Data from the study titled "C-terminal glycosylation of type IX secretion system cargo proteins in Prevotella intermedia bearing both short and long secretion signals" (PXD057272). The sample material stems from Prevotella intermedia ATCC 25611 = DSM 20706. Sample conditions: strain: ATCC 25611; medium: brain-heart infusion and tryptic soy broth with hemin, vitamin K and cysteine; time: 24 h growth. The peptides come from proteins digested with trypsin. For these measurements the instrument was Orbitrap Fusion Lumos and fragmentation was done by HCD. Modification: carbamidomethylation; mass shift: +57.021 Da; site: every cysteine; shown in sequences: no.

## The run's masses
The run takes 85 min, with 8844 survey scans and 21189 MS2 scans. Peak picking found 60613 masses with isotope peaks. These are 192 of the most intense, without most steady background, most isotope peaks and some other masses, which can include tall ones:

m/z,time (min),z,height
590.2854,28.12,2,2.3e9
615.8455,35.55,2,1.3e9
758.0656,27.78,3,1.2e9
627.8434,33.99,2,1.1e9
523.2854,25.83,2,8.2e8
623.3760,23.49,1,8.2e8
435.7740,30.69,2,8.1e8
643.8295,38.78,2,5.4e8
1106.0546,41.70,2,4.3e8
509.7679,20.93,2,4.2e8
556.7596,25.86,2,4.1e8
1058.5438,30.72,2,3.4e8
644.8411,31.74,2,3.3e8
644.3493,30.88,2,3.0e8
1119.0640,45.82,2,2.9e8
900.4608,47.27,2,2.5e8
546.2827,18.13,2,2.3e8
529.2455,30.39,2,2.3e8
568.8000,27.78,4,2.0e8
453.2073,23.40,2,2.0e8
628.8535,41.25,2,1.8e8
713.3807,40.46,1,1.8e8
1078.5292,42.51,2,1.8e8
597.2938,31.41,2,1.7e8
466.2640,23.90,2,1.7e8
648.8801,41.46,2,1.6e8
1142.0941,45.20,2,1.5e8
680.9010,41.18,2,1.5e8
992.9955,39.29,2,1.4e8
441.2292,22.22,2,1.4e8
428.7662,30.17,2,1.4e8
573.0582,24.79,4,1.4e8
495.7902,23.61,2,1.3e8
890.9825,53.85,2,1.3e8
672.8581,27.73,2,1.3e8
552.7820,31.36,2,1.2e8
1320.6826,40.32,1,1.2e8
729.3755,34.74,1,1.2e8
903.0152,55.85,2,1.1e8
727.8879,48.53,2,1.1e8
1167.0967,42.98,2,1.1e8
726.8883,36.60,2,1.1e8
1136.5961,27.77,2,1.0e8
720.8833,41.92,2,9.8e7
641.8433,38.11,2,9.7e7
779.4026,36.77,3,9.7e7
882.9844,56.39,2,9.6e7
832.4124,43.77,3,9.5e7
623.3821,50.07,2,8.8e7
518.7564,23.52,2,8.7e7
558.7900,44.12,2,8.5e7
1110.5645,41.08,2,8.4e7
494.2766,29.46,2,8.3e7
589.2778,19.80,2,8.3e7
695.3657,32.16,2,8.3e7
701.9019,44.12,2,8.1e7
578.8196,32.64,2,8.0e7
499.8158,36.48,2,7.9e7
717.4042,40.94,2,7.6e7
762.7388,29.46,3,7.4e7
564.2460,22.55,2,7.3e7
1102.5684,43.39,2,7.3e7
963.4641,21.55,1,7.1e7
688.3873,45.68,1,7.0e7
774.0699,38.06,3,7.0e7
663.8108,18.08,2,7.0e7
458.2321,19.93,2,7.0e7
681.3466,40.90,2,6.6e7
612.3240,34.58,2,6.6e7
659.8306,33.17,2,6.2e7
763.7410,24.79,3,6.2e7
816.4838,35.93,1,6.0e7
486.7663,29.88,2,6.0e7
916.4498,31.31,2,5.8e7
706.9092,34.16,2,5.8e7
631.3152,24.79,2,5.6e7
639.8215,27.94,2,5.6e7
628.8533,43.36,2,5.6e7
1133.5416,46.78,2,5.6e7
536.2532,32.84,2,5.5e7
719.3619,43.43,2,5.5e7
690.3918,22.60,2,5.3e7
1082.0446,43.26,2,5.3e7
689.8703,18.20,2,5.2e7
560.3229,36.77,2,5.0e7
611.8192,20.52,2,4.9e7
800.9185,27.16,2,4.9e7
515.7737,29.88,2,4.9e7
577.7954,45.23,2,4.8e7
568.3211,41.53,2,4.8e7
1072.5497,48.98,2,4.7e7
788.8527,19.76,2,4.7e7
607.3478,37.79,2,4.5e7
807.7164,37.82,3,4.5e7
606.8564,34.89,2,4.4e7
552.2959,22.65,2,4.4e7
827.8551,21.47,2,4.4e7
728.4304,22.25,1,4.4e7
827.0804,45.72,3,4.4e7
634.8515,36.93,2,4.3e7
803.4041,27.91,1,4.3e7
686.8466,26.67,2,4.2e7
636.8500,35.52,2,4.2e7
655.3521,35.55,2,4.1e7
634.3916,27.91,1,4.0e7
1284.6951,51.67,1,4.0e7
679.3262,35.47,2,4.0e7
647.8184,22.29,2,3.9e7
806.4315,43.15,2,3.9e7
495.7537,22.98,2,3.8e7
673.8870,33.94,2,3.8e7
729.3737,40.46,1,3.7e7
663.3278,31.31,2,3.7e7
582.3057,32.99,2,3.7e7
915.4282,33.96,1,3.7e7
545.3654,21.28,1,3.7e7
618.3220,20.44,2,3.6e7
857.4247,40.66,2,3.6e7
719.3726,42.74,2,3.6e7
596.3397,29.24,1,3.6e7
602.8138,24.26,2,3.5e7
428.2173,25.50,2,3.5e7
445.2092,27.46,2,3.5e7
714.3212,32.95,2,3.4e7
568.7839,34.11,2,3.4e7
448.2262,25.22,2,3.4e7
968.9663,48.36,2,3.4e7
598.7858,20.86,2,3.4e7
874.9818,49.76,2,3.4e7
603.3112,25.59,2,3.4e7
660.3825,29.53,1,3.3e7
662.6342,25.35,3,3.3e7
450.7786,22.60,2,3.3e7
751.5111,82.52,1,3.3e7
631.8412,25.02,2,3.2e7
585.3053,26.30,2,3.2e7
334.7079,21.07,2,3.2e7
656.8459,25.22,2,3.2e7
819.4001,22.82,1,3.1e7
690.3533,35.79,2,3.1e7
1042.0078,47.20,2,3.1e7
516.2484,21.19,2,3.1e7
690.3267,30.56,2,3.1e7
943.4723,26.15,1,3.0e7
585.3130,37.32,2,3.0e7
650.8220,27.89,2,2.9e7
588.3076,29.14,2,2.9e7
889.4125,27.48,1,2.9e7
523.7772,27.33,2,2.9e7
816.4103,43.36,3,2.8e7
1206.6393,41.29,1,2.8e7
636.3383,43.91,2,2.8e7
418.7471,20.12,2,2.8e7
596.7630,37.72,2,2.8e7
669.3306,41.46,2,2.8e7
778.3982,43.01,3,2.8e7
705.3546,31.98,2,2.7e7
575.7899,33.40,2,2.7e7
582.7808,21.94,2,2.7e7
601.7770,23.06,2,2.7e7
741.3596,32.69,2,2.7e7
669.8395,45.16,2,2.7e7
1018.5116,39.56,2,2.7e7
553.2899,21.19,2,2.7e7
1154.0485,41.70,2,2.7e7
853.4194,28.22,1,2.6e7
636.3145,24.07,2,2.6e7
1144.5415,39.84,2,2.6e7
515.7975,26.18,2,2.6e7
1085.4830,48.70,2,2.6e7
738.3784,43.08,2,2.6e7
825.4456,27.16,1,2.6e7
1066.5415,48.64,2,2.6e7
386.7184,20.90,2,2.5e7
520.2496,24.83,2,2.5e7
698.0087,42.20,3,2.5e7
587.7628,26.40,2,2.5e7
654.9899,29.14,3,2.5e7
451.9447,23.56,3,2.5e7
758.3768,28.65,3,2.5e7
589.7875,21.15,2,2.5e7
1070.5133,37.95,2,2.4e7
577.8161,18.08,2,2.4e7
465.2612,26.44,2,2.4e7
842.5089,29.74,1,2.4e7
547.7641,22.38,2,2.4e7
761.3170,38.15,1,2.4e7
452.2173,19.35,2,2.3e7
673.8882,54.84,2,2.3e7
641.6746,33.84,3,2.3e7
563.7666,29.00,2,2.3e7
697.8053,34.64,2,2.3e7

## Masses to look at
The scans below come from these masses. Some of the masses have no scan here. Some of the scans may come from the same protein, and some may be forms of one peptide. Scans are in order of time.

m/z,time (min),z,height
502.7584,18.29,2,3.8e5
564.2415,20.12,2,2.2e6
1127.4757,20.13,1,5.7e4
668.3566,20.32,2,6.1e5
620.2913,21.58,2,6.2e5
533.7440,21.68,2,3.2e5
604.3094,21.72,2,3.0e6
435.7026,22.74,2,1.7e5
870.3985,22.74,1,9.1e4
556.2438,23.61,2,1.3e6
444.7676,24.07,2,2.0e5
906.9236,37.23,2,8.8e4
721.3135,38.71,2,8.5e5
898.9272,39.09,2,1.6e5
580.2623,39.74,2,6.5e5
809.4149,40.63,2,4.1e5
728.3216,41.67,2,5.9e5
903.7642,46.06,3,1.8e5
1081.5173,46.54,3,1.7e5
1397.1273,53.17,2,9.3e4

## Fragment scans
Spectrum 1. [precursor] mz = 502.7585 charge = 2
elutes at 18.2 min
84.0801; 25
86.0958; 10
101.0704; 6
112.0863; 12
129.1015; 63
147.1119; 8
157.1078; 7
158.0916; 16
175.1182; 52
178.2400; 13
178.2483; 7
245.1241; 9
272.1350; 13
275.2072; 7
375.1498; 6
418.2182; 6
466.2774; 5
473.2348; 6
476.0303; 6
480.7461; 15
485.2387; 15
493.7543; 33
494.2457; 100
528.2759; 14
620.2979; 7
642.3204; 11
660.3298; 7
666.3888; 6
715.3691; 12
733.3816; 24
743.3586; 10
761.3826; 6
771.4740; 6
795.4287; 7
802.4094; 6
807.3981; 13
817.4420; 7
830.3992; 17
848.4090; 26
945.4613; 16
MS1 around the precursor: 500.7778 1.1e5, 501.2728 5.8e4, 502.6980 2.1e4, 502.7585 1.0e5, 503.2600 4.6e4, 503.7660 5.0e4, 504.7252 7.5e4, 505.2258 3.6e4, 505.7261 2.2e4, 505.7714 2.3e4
Top hit: RDIE(+14.02)NTSR (90%)
Source protein: Dipeptidyl-peptidase (PI172_1995, A0AAD1F7Y0)
Identified fragments: y1 (175.1182) | y5 (620.2979) | y6 (733.3816) | y7 (848.4090) | b2 (272.1350) | b4 (528.2759) | b5 (642.3204) | b6 (743.3586) | b7 (830.3992) | y1-H2O (157.1078) | y1-NH3 (158.0916) | y2-NH3 (245.1241) | y6-H2O (715.3691) | prec-H2O 2+ (493.7543) | prec-NH3 2+ (494.2457) | immonium L/I (86.0958) | immonium R-NH3 (112.0863)

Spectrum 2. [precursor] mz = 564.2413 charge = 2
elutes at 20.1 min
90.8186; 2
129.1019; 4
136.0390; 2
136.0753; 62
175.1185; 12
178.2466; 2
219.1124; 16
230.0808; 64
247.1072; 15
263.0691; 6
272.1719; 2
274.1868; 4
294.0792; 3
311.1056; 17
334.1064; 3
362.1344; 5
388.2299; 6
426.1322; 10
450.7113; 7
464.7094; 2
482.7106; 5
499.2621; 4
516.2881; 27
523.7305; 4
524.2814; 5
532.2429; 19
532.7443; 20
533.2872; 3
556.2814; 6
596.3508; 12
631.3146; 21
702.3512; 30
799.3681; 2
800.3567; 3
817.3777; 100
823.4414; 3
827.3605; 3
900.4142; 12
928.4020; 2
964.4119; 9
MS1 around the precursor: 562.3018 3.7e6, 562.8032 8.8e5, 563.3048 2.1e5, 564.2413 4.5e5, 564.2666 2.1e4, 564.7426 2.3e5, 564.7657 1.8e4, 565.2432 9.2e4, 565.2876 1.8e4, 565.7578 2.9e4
Top hit: YM(+15.99)DADQNVR (99%)
Source protein: Dipeptidyl-peptidase (PI172_1995, A0AAD1F7Y0)
Identified fragments: y1 (175.1185) | y2 (274.1868) | y3 (388.2299) | y4 (516.2881) | y5 (631.3146) | y6 (702.3512) | y7 (817.3777) | y8 (964.4119) | y8 2+ (482.7106) | b2 (311.1056) | b3 (426.1322) | y4-NH3 (499.2621) | y7-H2O (799.3681) | y7-NH3 (800.3567) | y8-CH4SO (900.4142) | y8-CH4SO 2+ (450.7113) | b2-CH4SO (247.1072) | b3-CH4SO (362.1344) | prec-CH4SO 2+ (532.2429) | internal M(+15.99)D (263.0691) | internal M(+15.99)DA (334.1064) | immonium Y (136.0753) | prec-CH4SO 2+ iso1 (532.7443)

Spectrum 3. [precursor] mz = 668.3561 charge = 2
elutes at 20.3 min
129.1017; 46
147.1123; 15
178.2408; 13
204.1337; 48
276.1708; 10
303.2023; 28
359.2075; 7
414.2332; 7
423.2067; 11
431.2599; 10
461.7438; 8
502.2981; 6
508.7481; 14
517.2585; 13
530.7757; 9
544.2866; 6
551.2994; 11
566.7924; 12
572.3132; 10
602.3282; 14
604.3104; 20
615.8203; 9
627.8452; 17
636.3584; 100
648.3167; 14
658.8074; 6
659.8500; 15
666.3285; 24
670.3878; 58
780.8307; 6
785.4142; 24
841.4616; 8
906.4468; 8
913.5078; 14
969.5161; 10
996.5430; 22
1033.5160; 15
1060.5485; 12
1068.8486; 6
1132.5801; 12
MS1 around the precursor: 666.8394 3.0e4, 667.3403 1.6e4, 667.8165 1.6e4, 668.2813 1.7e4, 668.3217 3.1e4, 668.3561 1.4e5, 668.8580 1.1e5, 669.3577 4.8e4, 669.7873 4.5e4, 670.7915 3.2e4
Top hit: KFM(+15.99)KDPAAQVGK (99%)
Source protein: Dipeptidyl-peptidase (PI172_1995, A0AAD1F7Y0)
Identified fragments: y1 (147.1123) | y2 (204.1337) | y3 (303.2023) | y4 (431.2599) | y5 (502.2981) | y7 (670.3878) | y8 (785.4142) | y9 (913.5078) | y10 (1060.5485) | y10 2+ (530.7757) | y11 2+ (604.3104) | b2 (276.1708) | b3 (423.2067) | b4 (551.2994) | b5 (666.3285) | b9 (1033.5160) | b9 2+ (517.2585) | b10 (1132.5801) | b10 2+ (566.7924) | y1-H2O (129.1017) | y4-NH3 (414.2332) | y10-CH4SO (996.5430) | y11-CH4SO 2+ (572.3132) | b3-CH4SO (359.2075) | b5-CH4SO (602.3282) | b5-H2O (648.3167) | b9-CH4SO (969.5161) | b9-NH3 2+ (508.7481) | prec-CH4SO 2+ (636.3584) | prec-NH3 2+ (659.8500)

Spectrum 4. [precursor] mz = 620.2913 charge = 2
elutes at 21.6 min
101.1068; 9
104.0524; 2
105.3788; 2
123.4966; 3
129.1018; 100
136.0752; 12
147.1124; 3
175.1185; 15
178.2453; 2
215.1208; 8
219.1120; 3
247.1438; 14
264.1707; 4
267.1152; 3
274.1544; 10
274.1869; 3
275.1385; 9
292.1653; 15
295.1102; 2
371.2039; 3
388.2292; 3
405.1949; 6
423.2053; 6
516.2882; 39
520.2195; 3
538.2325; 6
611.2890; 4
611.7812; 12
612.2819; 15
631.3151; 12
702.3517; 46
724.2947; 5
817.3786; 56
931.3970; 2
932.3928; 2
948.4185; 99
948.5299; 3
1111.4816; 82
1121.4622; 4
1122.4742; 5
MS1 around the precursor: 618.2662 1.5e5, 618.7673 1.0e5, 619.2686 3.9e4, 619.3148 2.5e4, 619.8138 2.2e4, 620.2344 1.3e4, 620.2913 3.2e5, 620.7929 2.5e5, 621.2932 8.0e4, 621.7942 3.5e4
Compared with scan 2, this peptide measures about 112.10 Da heavier. Recurring here: scan 2's y1, y2, y3, y4, y5, y6 and y7. Moved by the same mass: that scan's b2 to 423.2053 (b3 here), b3 to 538.2325 (b4 here).
Top hit: KYMDADQNVR (99%)
Source protein: Dipeptidyl-peptidase (PI172_1995, A0AAD1F7Y0)
Identified fragments: y1 (175.1185) | y2 (274.1869) | y3 (388.2292) | y4 (516.2882) | y5 (631.3151) | y6 (702.3517) | y7 (817.3786) | y8 (948.4185) | y9 (1111.4816) | b2 (292.1653) | b3 (423.2053) | b4 (538.2325) | b6 (724.2947) | y3-NH3 (371.2039) | y8-NH3 (931.3970) | b2-H2O (274.1544) | b2-NH3 (275.1385) | b3-H2O (405.1949) | b4-H2O (520.2195) | a1 (101.1068) | a2 (264.1707) | prec-H2O 2+ (611.2890) | prec-NH3 2+ (611.7812) | internal YM-CO (267.1152) | internal YM (295.1102) | immonium M (104.0524) | immonium Y (136.0752) | prec-NH3 2+ iso1 (612.2819) | y8-NH3 iso1 (932.3928)

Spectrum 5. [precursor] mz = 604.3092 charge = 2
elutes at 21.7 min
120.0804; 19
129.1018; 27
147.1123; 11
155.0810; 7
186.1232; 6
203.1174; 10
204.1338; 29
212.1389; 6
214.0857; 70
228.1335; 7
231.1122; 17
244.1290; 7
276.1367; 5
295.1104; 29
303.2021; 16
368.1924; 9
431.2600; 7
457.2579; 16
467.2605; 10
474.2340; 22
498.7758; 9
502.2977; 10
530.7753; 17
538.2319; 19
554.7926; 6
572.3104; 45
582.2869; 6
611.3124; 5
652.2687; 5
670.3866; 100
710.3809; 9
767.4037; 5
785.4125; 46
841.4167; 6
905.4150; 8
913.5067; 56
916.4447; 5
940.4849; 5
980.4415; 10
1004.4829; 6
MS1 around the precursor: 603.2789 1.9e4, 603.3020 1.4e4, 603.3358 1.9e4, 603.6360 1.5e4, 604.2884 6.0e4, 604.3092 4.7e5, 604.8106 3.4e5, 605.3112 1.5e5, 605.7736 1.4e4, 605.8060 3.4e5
Relative to scan 3, the neutral mass is about 128.09 Da lighter. Shared peaks include scan 3's y2, y3, y4, y5, y7, y8, y9 and y10 2+. Shifted by that mass: scan 3's b3 to 295.1104 (b2 here), b5 to 538.2319 (b4 here), b9 to 905.4150 (b8 here), b10 to 1004.4829 (b9 here).
Top hit: FM(+15.99)KDPAAQVGK (99%)
Source protein: Dipeptidyl-peptidase (PI172_1995, A0AAD1F7Y0)
Identified fragments: y1 (147.1123) | y2 (204.1338) | y3 (303.2021) | y4 (431.2600) | y5 (502.2977) | y7 (670.3866) | y8 (785.4125) | y9 (913.5067) | y9 2+ (457.2579) | y10 2+ (530.7753) | b2 (295.1104) | b4 (538.2319) | b8 (905.4150) | b9 (1004.4829) | y1-H2O (129.1018) | y2-H2O (186.1232) | y8-H2O (767.4037) | y10-CH4SO 2+ (498.7758) | b2-CH4SO (231.1122) | b4-CH4SO (474.2340) | b8-CH4SO (841.4167) | b9-CH4SO (940.4849) | prec-CH4SO 2+ (572.3104) | internal QV (228.1335) | internal KD (244.1290) | internal M(+15.99)K (276.1367) | internal PAAQ (368.1924) | internal PAAQV (467.2605) | immonium F (120.0804)

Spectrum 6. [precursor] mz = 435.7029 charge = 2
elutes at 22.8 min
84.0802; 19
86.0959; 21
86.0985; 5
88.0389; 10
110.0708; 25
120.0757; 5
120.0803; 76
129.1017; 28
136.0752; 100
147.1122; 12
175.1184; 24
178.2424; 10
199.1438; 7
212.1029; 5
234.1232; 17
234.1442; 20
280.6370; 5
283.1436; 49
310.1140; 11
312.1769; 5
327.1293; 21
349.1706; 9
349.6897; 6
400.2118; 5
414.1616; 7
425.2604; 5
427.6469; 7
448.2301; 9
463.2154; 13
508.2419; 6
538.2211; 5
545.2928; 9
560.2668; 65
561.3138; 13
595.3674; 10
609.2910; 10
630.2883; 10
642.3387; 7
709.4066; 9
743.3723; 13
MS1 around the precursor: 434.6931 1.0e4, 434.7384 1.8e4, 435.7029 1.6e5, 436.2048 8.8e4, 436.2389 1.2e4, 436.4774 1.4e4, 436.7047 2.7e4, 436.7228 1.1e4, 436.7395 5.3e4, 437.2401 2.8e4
Top hit: FYPNDSK (90%)
Source protein: Dipeptidyl-peptidase (PI172_1995, A0AAD1F7Y0)
Identified fragments: y1 (147.1122) | y2 (234.1442) | y3 (349.1706) | y4 (463.2154) | y5 (560.2668) | y5 2+ (280.6370) | y1-H2O (129.1017) | a2 (283.1436) | internal PN (212.1029) | internal PND (327.1293) | internal PNDS (414.1616) | immonium K-NH3 (84.0802) | immonium D (88.0389) | immonium F (120.0803) | immonium Y (136.0752)

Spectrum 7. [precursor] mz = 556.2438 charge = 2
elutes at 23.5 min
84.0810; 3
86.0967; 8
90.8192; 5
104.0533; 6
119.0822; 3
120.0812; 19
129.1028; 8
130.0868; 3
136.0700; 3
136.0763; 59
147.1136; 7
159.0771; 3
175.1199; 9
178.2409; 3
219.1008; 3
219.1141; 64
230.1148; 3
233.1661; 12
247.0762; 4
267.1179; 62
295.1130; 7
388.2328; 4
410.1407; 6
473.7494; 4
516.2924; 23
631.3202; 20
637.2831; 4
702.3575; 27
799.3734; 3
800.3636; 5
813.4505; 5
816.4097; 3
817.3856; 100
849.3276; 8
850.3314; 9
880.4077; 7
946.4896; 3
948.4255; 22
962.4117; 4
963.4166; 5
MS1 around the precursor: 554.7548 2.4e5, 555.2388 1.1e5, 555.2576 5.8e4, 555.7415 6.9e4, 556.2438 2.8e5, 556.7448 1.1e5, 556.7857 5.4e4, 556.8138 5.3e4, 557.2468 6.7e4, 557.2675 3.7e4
Compared with scan 2, this peptide measures about 16.00 Da lighter. Recurring here: that scan's y1, y3, y4, y5, y6 and y7. Shifted by that mass: that scan's b2 to 295.1130, b3 to 410.1407, y8 to 948.4255.
Top hit: YMDADQNVR (99%)
Source protein: Dipeptidyl-peptidase (PI172_1995, A0AAD1F7Y0)
Identified fragments: y1 (175.1199) | y3 (388.2328) | y4 (516.2924) | y5 (631.3202) | y6 (702.3575) | y7 (817.3856) | y8 (948.4255) | b2 (295.1130) | b3 (410.1407) | y7-H2O (799.3734) | y7-NH3 (800.3636) | a2 (267.1179) | internal MD (247.0762) | immonium M (104.0533) | immonium Y (136.0763)

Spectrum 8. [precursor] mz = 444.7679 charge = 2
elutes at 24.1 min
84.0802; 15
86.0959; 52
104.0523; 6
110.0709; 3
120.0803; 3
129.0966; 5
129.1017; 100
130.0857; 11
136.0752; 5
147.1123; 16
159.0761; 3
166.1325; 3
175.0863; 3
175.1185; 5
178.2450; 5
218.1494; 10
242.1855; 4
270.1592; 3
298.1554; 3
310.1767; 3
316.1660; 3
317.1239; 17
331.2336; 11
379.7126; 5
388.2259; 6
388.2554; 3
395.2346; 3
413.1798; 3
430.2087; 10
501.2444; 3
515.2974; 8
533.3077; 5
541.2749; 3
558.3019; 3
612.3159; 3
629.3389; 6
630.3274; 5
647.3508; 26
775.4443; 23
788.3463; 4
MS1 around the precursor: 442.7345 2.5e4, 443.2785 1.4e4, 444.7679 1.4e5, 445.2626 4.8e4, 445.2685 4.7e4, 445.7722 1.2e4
Top hit: IKNW(+15.99)LAK (90%)
Source protein: Dipeptidyl-peptidase (PI172_1995, A0AAD1F7Y0)
Identified fragments: y1 (147.1123) | y2 (218.1494) | y3 (331.2336) | y4 (533.3077) | y5 (647.3508) | y6 (775.4443) | y6 2+ (388.2259) | b2 (242.1855) | b4 (558.3019) | y1-H2O (129.1017) | y1-NH3 (130.0857) | y4-H2O (515.2974) | y5-NH3 (630.3274) | y6-NH3 2+ (379.7126) | b4-NH3 (541.2749) | internal W(+15.99)L (316.1660) | internal NW(+15.99) (317.1239) | internal NW(+15.99)L (430.2087) | internal NW(+15.99)LA (501.2444) | immonium K-NH3 (84.0802) | immonium L/I (86.0959)

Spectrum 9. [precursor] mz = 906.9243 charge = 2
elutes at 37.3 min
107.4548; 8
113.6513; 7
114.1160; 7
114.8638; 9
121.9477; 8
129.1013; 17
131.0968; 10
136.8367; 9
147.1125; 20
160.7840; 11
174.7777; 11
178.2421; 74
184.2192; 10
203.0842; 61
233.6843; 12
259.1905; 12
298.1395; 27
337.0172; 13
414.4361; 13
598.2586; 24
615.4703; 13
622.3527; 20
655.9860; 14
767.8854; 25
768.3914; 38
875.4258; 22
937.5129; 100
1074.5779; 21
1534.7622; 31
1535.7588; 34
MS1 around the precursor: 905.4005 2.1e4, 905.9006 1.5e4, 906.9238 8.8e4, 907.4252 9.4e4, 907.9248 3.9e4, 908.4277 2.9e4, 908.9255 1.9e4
Top hit: M(+15.99)MPAEYHPAFFQTVK (45%); else MM(+15.99)PAEYHPAFFQTVK (40%)
Source protein: Dipeptidyl-peptidase (PI172_1995, A0AAD1F7Y0)
Identified fragments (first sequence): y1 (147.1125) | y5 (622.3527) | y8 (937.5129) | y9 (1074.5779) | y13 (1534.7622) | y13 2+ (767.8854) | y1-H2O (129.1013) | internal PAE (298.1395) | internal PAEYH (598.2586) | y13 2+ iso1 (768.3914) | y13 iso1 (1535.7588)

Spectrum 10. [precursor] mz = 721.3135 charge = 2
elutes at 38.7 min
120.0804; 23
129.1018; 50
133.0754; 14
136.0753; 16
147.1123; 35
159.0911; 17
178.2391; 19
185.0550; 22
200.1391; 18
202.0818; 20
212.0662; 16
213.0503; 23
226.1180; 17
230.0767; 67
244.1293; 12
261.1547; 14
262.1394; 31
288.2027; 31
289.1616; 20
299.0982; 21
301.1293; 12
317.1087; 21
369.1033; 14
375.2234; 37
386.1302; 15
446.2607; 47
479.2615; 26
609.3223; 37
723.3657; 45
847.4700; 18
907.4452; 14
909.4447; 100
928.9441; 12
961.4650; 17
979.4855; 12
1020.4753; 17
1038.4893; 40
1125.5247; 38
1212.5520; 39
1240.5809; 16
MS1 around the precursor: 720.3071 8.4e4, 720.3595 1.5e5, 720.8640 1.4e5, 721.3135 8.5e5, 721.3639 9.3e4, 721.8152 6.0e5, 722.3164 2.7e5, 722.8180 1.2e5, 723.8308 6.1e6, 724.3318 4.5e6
Top hit: DNSSEWNYALDK (99%)
Source protein: Dipeptidyl-peptidase (PI172_1995, A0AAD1F7Y0)
Identified fragments: y1 (147.1123) | y2 (262.1394) | y3 (375.2234) | y4 (446.2607) | y5 (609.3223) | y6 (723.3657) | y7 (909.4447) | y8 (1038.4893) | y9 (1125.5247) | y10 (1212.5520) | b2 (230.0767) | b3 (317.1087) | y1-H2O (129.1018) | y2-H2O (244.1293) | y8-H2O (1020.4753) | b2-H2O (212.0662) | b2-NH3 (213.0503) | b3-H2O (299.0982) | b4-H2O (386.1302) | a2 (202.0818) | internal WN (301.1293) | immonium Y (136.0753) | immonium W (159.0911)

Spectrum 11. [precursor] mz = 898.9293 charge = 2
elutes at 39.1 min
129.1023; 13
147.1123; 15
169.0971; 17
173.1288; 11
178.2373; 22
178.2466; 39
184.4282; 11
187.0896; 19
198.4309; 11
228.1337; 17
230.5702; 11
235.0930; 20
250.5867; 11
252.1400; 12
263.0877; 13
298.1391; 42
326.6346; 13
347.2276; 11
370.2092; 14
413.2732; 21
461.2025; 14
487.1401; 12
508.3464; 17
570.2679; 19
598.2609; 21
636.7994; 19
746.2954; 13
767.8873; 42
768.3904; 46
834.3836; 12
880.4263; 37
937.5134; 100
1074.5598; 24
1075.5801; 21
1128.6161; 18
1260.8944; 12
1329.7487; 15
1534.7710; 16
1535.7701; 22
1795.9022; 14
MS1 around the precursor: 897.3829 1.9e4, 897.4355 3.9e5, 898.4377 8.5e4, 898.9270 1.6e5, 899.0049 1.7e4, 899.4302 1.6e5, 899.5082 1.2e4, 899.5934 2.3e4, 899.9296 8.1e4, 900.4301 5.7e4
Top hit: MMPAEYHPAFFQTVK (90%)
Source protein: Dipeptidyl-peptidase (PI172_1995, A0AAD1F7Y0)
Identified fragments: y1 (147.1123) | y3 (347.2276) | y8 (937.5134) | y13 (1534.7710) | y13 2+ (767.8873) | b2 (263.0877) | y1-H2O (129.1023) | a2 (235.0930) | internal PAE (298.1391) | internal PAEY (461.2025) | internal PAEYH (598.2609) | y13 2+ iso1 (768.3904) | y13 iso1 (1535.7701)

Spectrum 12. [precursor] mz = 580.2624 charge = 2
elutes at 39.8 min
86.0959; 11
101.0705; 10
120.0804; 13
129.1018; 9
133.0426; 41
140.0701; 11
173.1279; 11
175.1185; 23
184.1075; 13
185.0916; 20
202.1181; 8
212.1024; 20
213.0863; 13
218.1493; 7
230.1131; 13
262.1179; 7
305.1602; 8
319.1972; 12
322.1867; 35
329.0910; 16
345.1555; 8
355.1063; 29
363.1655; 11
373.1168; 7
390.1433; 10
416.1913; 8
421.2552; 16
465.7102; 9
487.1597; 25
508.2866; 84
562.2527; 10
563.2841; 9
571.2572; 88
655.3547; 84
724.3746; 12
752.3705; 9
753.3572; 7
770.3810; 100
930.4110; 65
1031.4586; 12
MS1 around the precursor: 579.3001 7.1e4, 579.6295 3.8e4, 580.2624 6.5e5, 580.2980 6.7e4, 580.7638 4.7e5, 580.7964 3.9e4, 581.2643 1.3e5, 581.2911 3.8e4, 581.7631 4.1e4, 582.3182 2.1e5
Top hit: QTCDFSVFR (99%)
Source protein: Dipeptidyl-peptidase (PI172_1995, A0AAD1F7Y0)
Identified fragments: y1 (175.1185) | y2 (322.1867) | y3 (421.2552) | y4 (508.2866) | y5 (655.3547) | y6 (770.3810) | y7 (930.4110) | y7 2+ (465.7102) | y8 (1031.4586) | b2 (230.1131) | b3 (390.1433) | y2-NH3 (305.1602) | y6-H2O (752.3705) | y6-NH3 (753.3572) | b2-H2O (212.1024) | b2-NH3 (213.0863) | b3-NH3 (373.1168) | b4-H2O (487.1597) | a1 (101.0705) | a2 (202.1181) | prec-H2O 2+ (571.2572) | immonium F (120.0804) | immonium C(cam) (133.0426)

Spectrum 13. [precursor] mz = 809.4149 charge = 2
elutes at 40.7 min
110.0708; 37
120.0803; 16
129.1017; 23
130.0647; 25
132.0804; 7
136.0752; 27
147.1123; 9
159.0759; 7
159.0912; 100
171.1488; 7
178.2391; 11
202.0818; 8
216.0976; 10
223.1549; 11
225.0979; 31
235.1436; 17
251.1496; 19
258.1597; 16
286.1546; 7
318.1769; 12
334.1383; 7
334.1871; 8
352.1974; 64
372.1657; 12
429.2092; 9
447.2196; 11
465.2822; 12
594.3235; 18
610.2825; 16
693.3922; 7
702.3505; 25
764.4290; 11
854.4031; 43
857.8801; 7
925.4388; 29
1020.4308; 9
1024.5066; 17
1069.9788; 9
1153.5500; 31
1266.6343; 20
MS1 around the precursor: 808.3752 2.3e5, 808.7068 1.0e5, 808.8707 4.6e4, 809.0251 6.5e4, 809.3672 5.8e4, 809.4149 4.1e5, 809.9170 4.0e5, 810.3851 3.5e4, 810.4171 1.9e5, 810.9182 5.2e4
Top hit: TLHIEVAPFYEGNK (99%)
Source protein: Dipeptidyl-peptidase (PI172_1995, A0AAD1F7Y0)
Identified fragments: y1 (147.1123) | y3 (318.1769) | y4 (447.2196) | y5 (610.2825) | y7 (854.4031) | y8 (925.4388) | y9 (1024.5066) | y10 (1153.5500) | y11 (1266.6343) | y12 2+ (702.3505) | b3 (352.1974) | b4 (465.2822) | b5 (594.3235) | b6 (693.3922) | b7 (764.4290) | y1-H2O (129.1017) | y4-H2O (429.2092) | b3-H2O (334.1871) | internal LH-CO (223.1549) | internal LH (251.1496) | immonium H (110.0708) | immonium F (120.0803) | immonium Y (136.0752)

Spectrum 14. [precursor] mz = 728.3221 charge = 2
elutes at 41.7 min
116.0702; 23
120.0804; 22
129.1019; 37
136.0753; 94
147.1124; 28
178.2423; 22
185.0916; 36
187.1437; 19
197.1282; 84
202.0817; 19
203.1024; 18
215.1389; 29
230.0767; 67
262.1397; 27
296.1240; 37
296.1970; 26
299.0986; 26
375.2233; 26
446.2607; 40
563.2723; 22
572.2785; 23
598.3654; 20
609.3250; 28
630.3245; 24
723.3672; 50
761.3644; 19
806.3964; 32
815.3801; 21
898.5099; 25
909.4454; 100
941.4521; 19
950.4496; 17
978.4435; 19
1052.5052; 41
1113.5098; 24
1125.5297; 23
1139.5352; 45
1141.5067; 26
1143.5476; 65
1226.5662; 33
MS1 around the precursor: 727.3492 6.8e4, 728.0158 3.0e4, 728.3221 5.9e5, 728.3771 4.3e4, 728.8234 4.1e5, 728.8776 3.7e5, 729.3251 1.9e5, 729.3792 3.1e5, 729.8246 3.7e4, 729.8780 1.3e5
Compared with scan 10, the neutral mass is about 14.02 Da heavier. Shared peaks include that scan's b2, y1, y2, y3, y4, y5, y6 and y7. Shifted by that mass: that scan's y8 to 1052.5052, y9 to 1139.5352, y10 to 1226.5662.
Top hit: DNSSE(+14.02)WNYALDK (90%)
Source protein: Dipeptidyl-peptidase (PI172_1995, A0AAD1F7Y0)
Identified fragments: y1 (147.1124) | y2 (262.1397) | y3 (375.2233) | y4 (446.2607) | y5 (609.3250) | y6 (723.3672) | y7 (909.4454) | y8 (1052.5052) | y9 (1139.5352) | y10 (1226.5662) | b2 (230.0767) | y1-H2O (129.1019) | b3-H2O (299.0986) | a2 (202.0817) | immonium Y (136.0753)

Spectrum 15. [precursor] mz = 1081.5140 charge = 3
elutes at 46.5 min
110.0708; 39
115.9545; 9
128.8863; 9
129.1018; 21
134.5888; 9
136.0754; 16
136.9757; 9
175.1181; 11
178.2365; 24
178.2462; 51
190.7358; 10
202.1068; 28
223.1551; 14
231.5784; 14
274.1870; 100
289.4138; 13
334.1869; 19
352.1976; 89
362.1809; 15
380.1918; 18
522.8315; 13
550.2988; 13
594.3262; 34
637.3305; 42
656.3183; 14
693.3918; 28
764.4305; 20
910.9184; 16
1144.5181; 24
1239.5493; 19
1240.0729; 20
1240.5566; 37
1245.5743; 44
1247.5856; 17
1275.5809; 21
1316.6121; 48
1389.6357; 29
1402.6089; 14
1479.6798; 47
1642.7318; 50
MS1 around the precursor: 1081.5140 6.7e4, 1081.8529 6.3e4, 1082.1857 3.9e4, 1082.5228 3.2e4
Compared with scan 13, this peptide measures about 1624.70 Da heavier. Recurring here: that scan's b3, b5, b6 and b7.
Top hit: TLHIEVAPFYEGN(+0.98)KYYATTYQDFTDVR (85%)
Source protein: Dipeptidyl-peptidase (PI172_1995, A0AAD1F7Y0)
Identified fragments: y1 (175.1181) | y2 (274.1870) | y5 (637.3305) | y9 (1144.5181) | y10 (1245.5743) | y11 (1316.6121) | y12 (1479.6798) | y13 (1642.7318) | y20 2+ (1240.0729) | y21 2+ (1275.5809) | y23 2+ (1389.6357) | b3 (352.1976) | b5 (594.3262) | b6 (693.3918) | b7 (764.4305) | b3-H2O (334.1869) | internal HIE-H2O (362.1809) | internal HIE (380.1918) | immonium H (110.0708) | immonium Y (136.0754)

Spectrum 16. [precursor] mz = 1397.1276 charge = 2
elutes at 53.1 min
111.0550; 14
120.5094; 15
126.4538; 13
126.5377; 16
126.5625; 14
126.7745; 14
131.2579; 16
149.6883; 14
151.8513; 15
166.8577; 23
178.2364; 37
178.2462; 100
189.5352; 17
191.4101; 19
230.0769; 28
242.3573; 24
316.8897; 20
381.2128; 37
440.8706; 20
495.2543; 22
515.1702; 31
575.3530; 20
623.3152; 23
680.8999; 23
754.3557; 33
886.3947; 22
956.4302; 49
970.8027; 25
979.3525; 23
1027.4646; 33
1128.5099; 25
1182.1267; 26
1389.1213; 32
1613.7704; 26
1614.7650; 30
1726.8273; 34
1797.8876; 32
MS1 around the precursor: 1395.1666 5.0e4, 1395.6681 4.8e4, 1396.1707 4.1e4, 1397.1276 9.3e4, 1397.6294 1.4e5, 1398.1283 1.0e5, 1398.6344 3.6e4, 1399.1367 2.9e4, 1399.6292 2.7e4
Relative to scan 10, this peptide measures about 1351.63 Da heavier. The peaks in common include that scan's b2. Shifted by that mass: scan 10's y2 to 1613.7704 (y14 here), y4 to 1797.8876 (y16 here).
Top hit: DNSSEWNYALDKELTAAMMQNYAK (90%)
Source protein: Dipeptidyl-peptidase (PI172_1995, A0AAD1F7Y0)
Identified fragments: y3 (381.2128) | y4 (495.2543) | y5 (623.3152) | y6 (754.3557) | y8 (956.4302) | y9 (1027.4646) | y10 (1128.5099) | y14 (1613.7704) | y16 (1797.8876) | b2 (230.0769) | b5-H2O (515.1702) | b8-NH3 (979.3525) | y14 iso1 (1614.7650)

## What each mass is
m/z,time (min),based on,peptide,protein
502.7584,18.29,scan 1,RDIE(+14.02)NTSR,Dipeptidyl-peptidase (A0AAD1F7Y0)
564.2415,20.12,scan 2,YM(+15.99)DADQNVR,Dipeptidyl-peptidase (A0AAD1F7Y0)
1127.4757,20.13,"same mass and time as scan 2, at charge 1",YM(+15.99)DADQNVR,Dipeptidyl-peptidase (A0AAD1F7Y0)
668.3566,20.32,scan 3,KFM(+15.99)KDPAAQVGK,Dipeptidyl-peptidase (A0AAD1F7Y0)
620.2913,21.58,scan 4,KYMDADQNVR,Dipeptidyl-peptidase (A0AAD1F7Y0)
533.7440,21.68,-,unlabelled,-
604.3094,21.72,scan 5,FM(+15.99)KDPAAQVGK,Dipeptidyl-peptidase (A0AAD1F7Y0)
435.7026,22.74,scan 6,FYPNDSK,Dipeptidyl-peptidase (A0AAD1F7Y0)
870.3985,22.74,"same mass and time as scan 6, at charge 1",FYPNDSK,Dipeptidyl-peptidase (A0AAD1F7Y0)
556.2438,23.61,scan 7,YMDADQNVR,Dipeptidyl-peptidase (A0AAD1F7Y0)
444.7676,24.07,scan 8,IKNW(+15.99)LAK,Dipeptidyl-peptidase (A0AAD1F7Y0)
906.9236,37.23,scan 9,M(+15.99)MPAEYHPAFFQTVK (site uncertain),Dipeptidyl-peptidase (A0AAD1F7Y0)
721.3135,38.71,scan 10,DNSSEWNYALDK,Dipeptidyl-peptidase (A0AAD1F7Y0)
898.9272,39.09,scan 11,MMPAEYHPAFFQTVK,Dipeptidyl-peptidase (A0AAD1F7Y0)
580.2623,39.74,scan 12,QTCDFSVFR,Dipeptidyl-peptidase (A0AAD1F7Y0)
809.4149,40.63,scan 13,TLHIEVAPFYEGNK,Dipeptidyl-peptidase (A0AAD1F7Y0)
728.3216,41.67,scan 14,DNSSE(+14.02)WNYALDK,Dipeptidyl-peptidase (A0AAD1F7Y0)
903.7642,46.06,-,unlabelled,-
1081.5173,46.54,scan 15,TLHIEVAPFYEGN(+0.98)KYYATTYQDFTDVR,Dipeptidyl-peptidase (A0AAD1F7Y0)
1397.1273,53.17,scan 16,DNSSEWNYALDKELTAAMMQNYAK,Dipeptidyl-peptidase (A0AAD1F7Y0)

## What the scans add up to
- Scans 1, 2, 3, 4, 5, 6, 7, 8, 9, 10, 11, 12, 13, 14, 15 and 16: 13 peptides of Dipeptidyl-peptidase (PI172_1995, A0AAD1F7Y0). These scans cover residues 167-193, 217-225, 286-293, 306-315, 355-361, 432-470 and 497-515 of its 707 residues.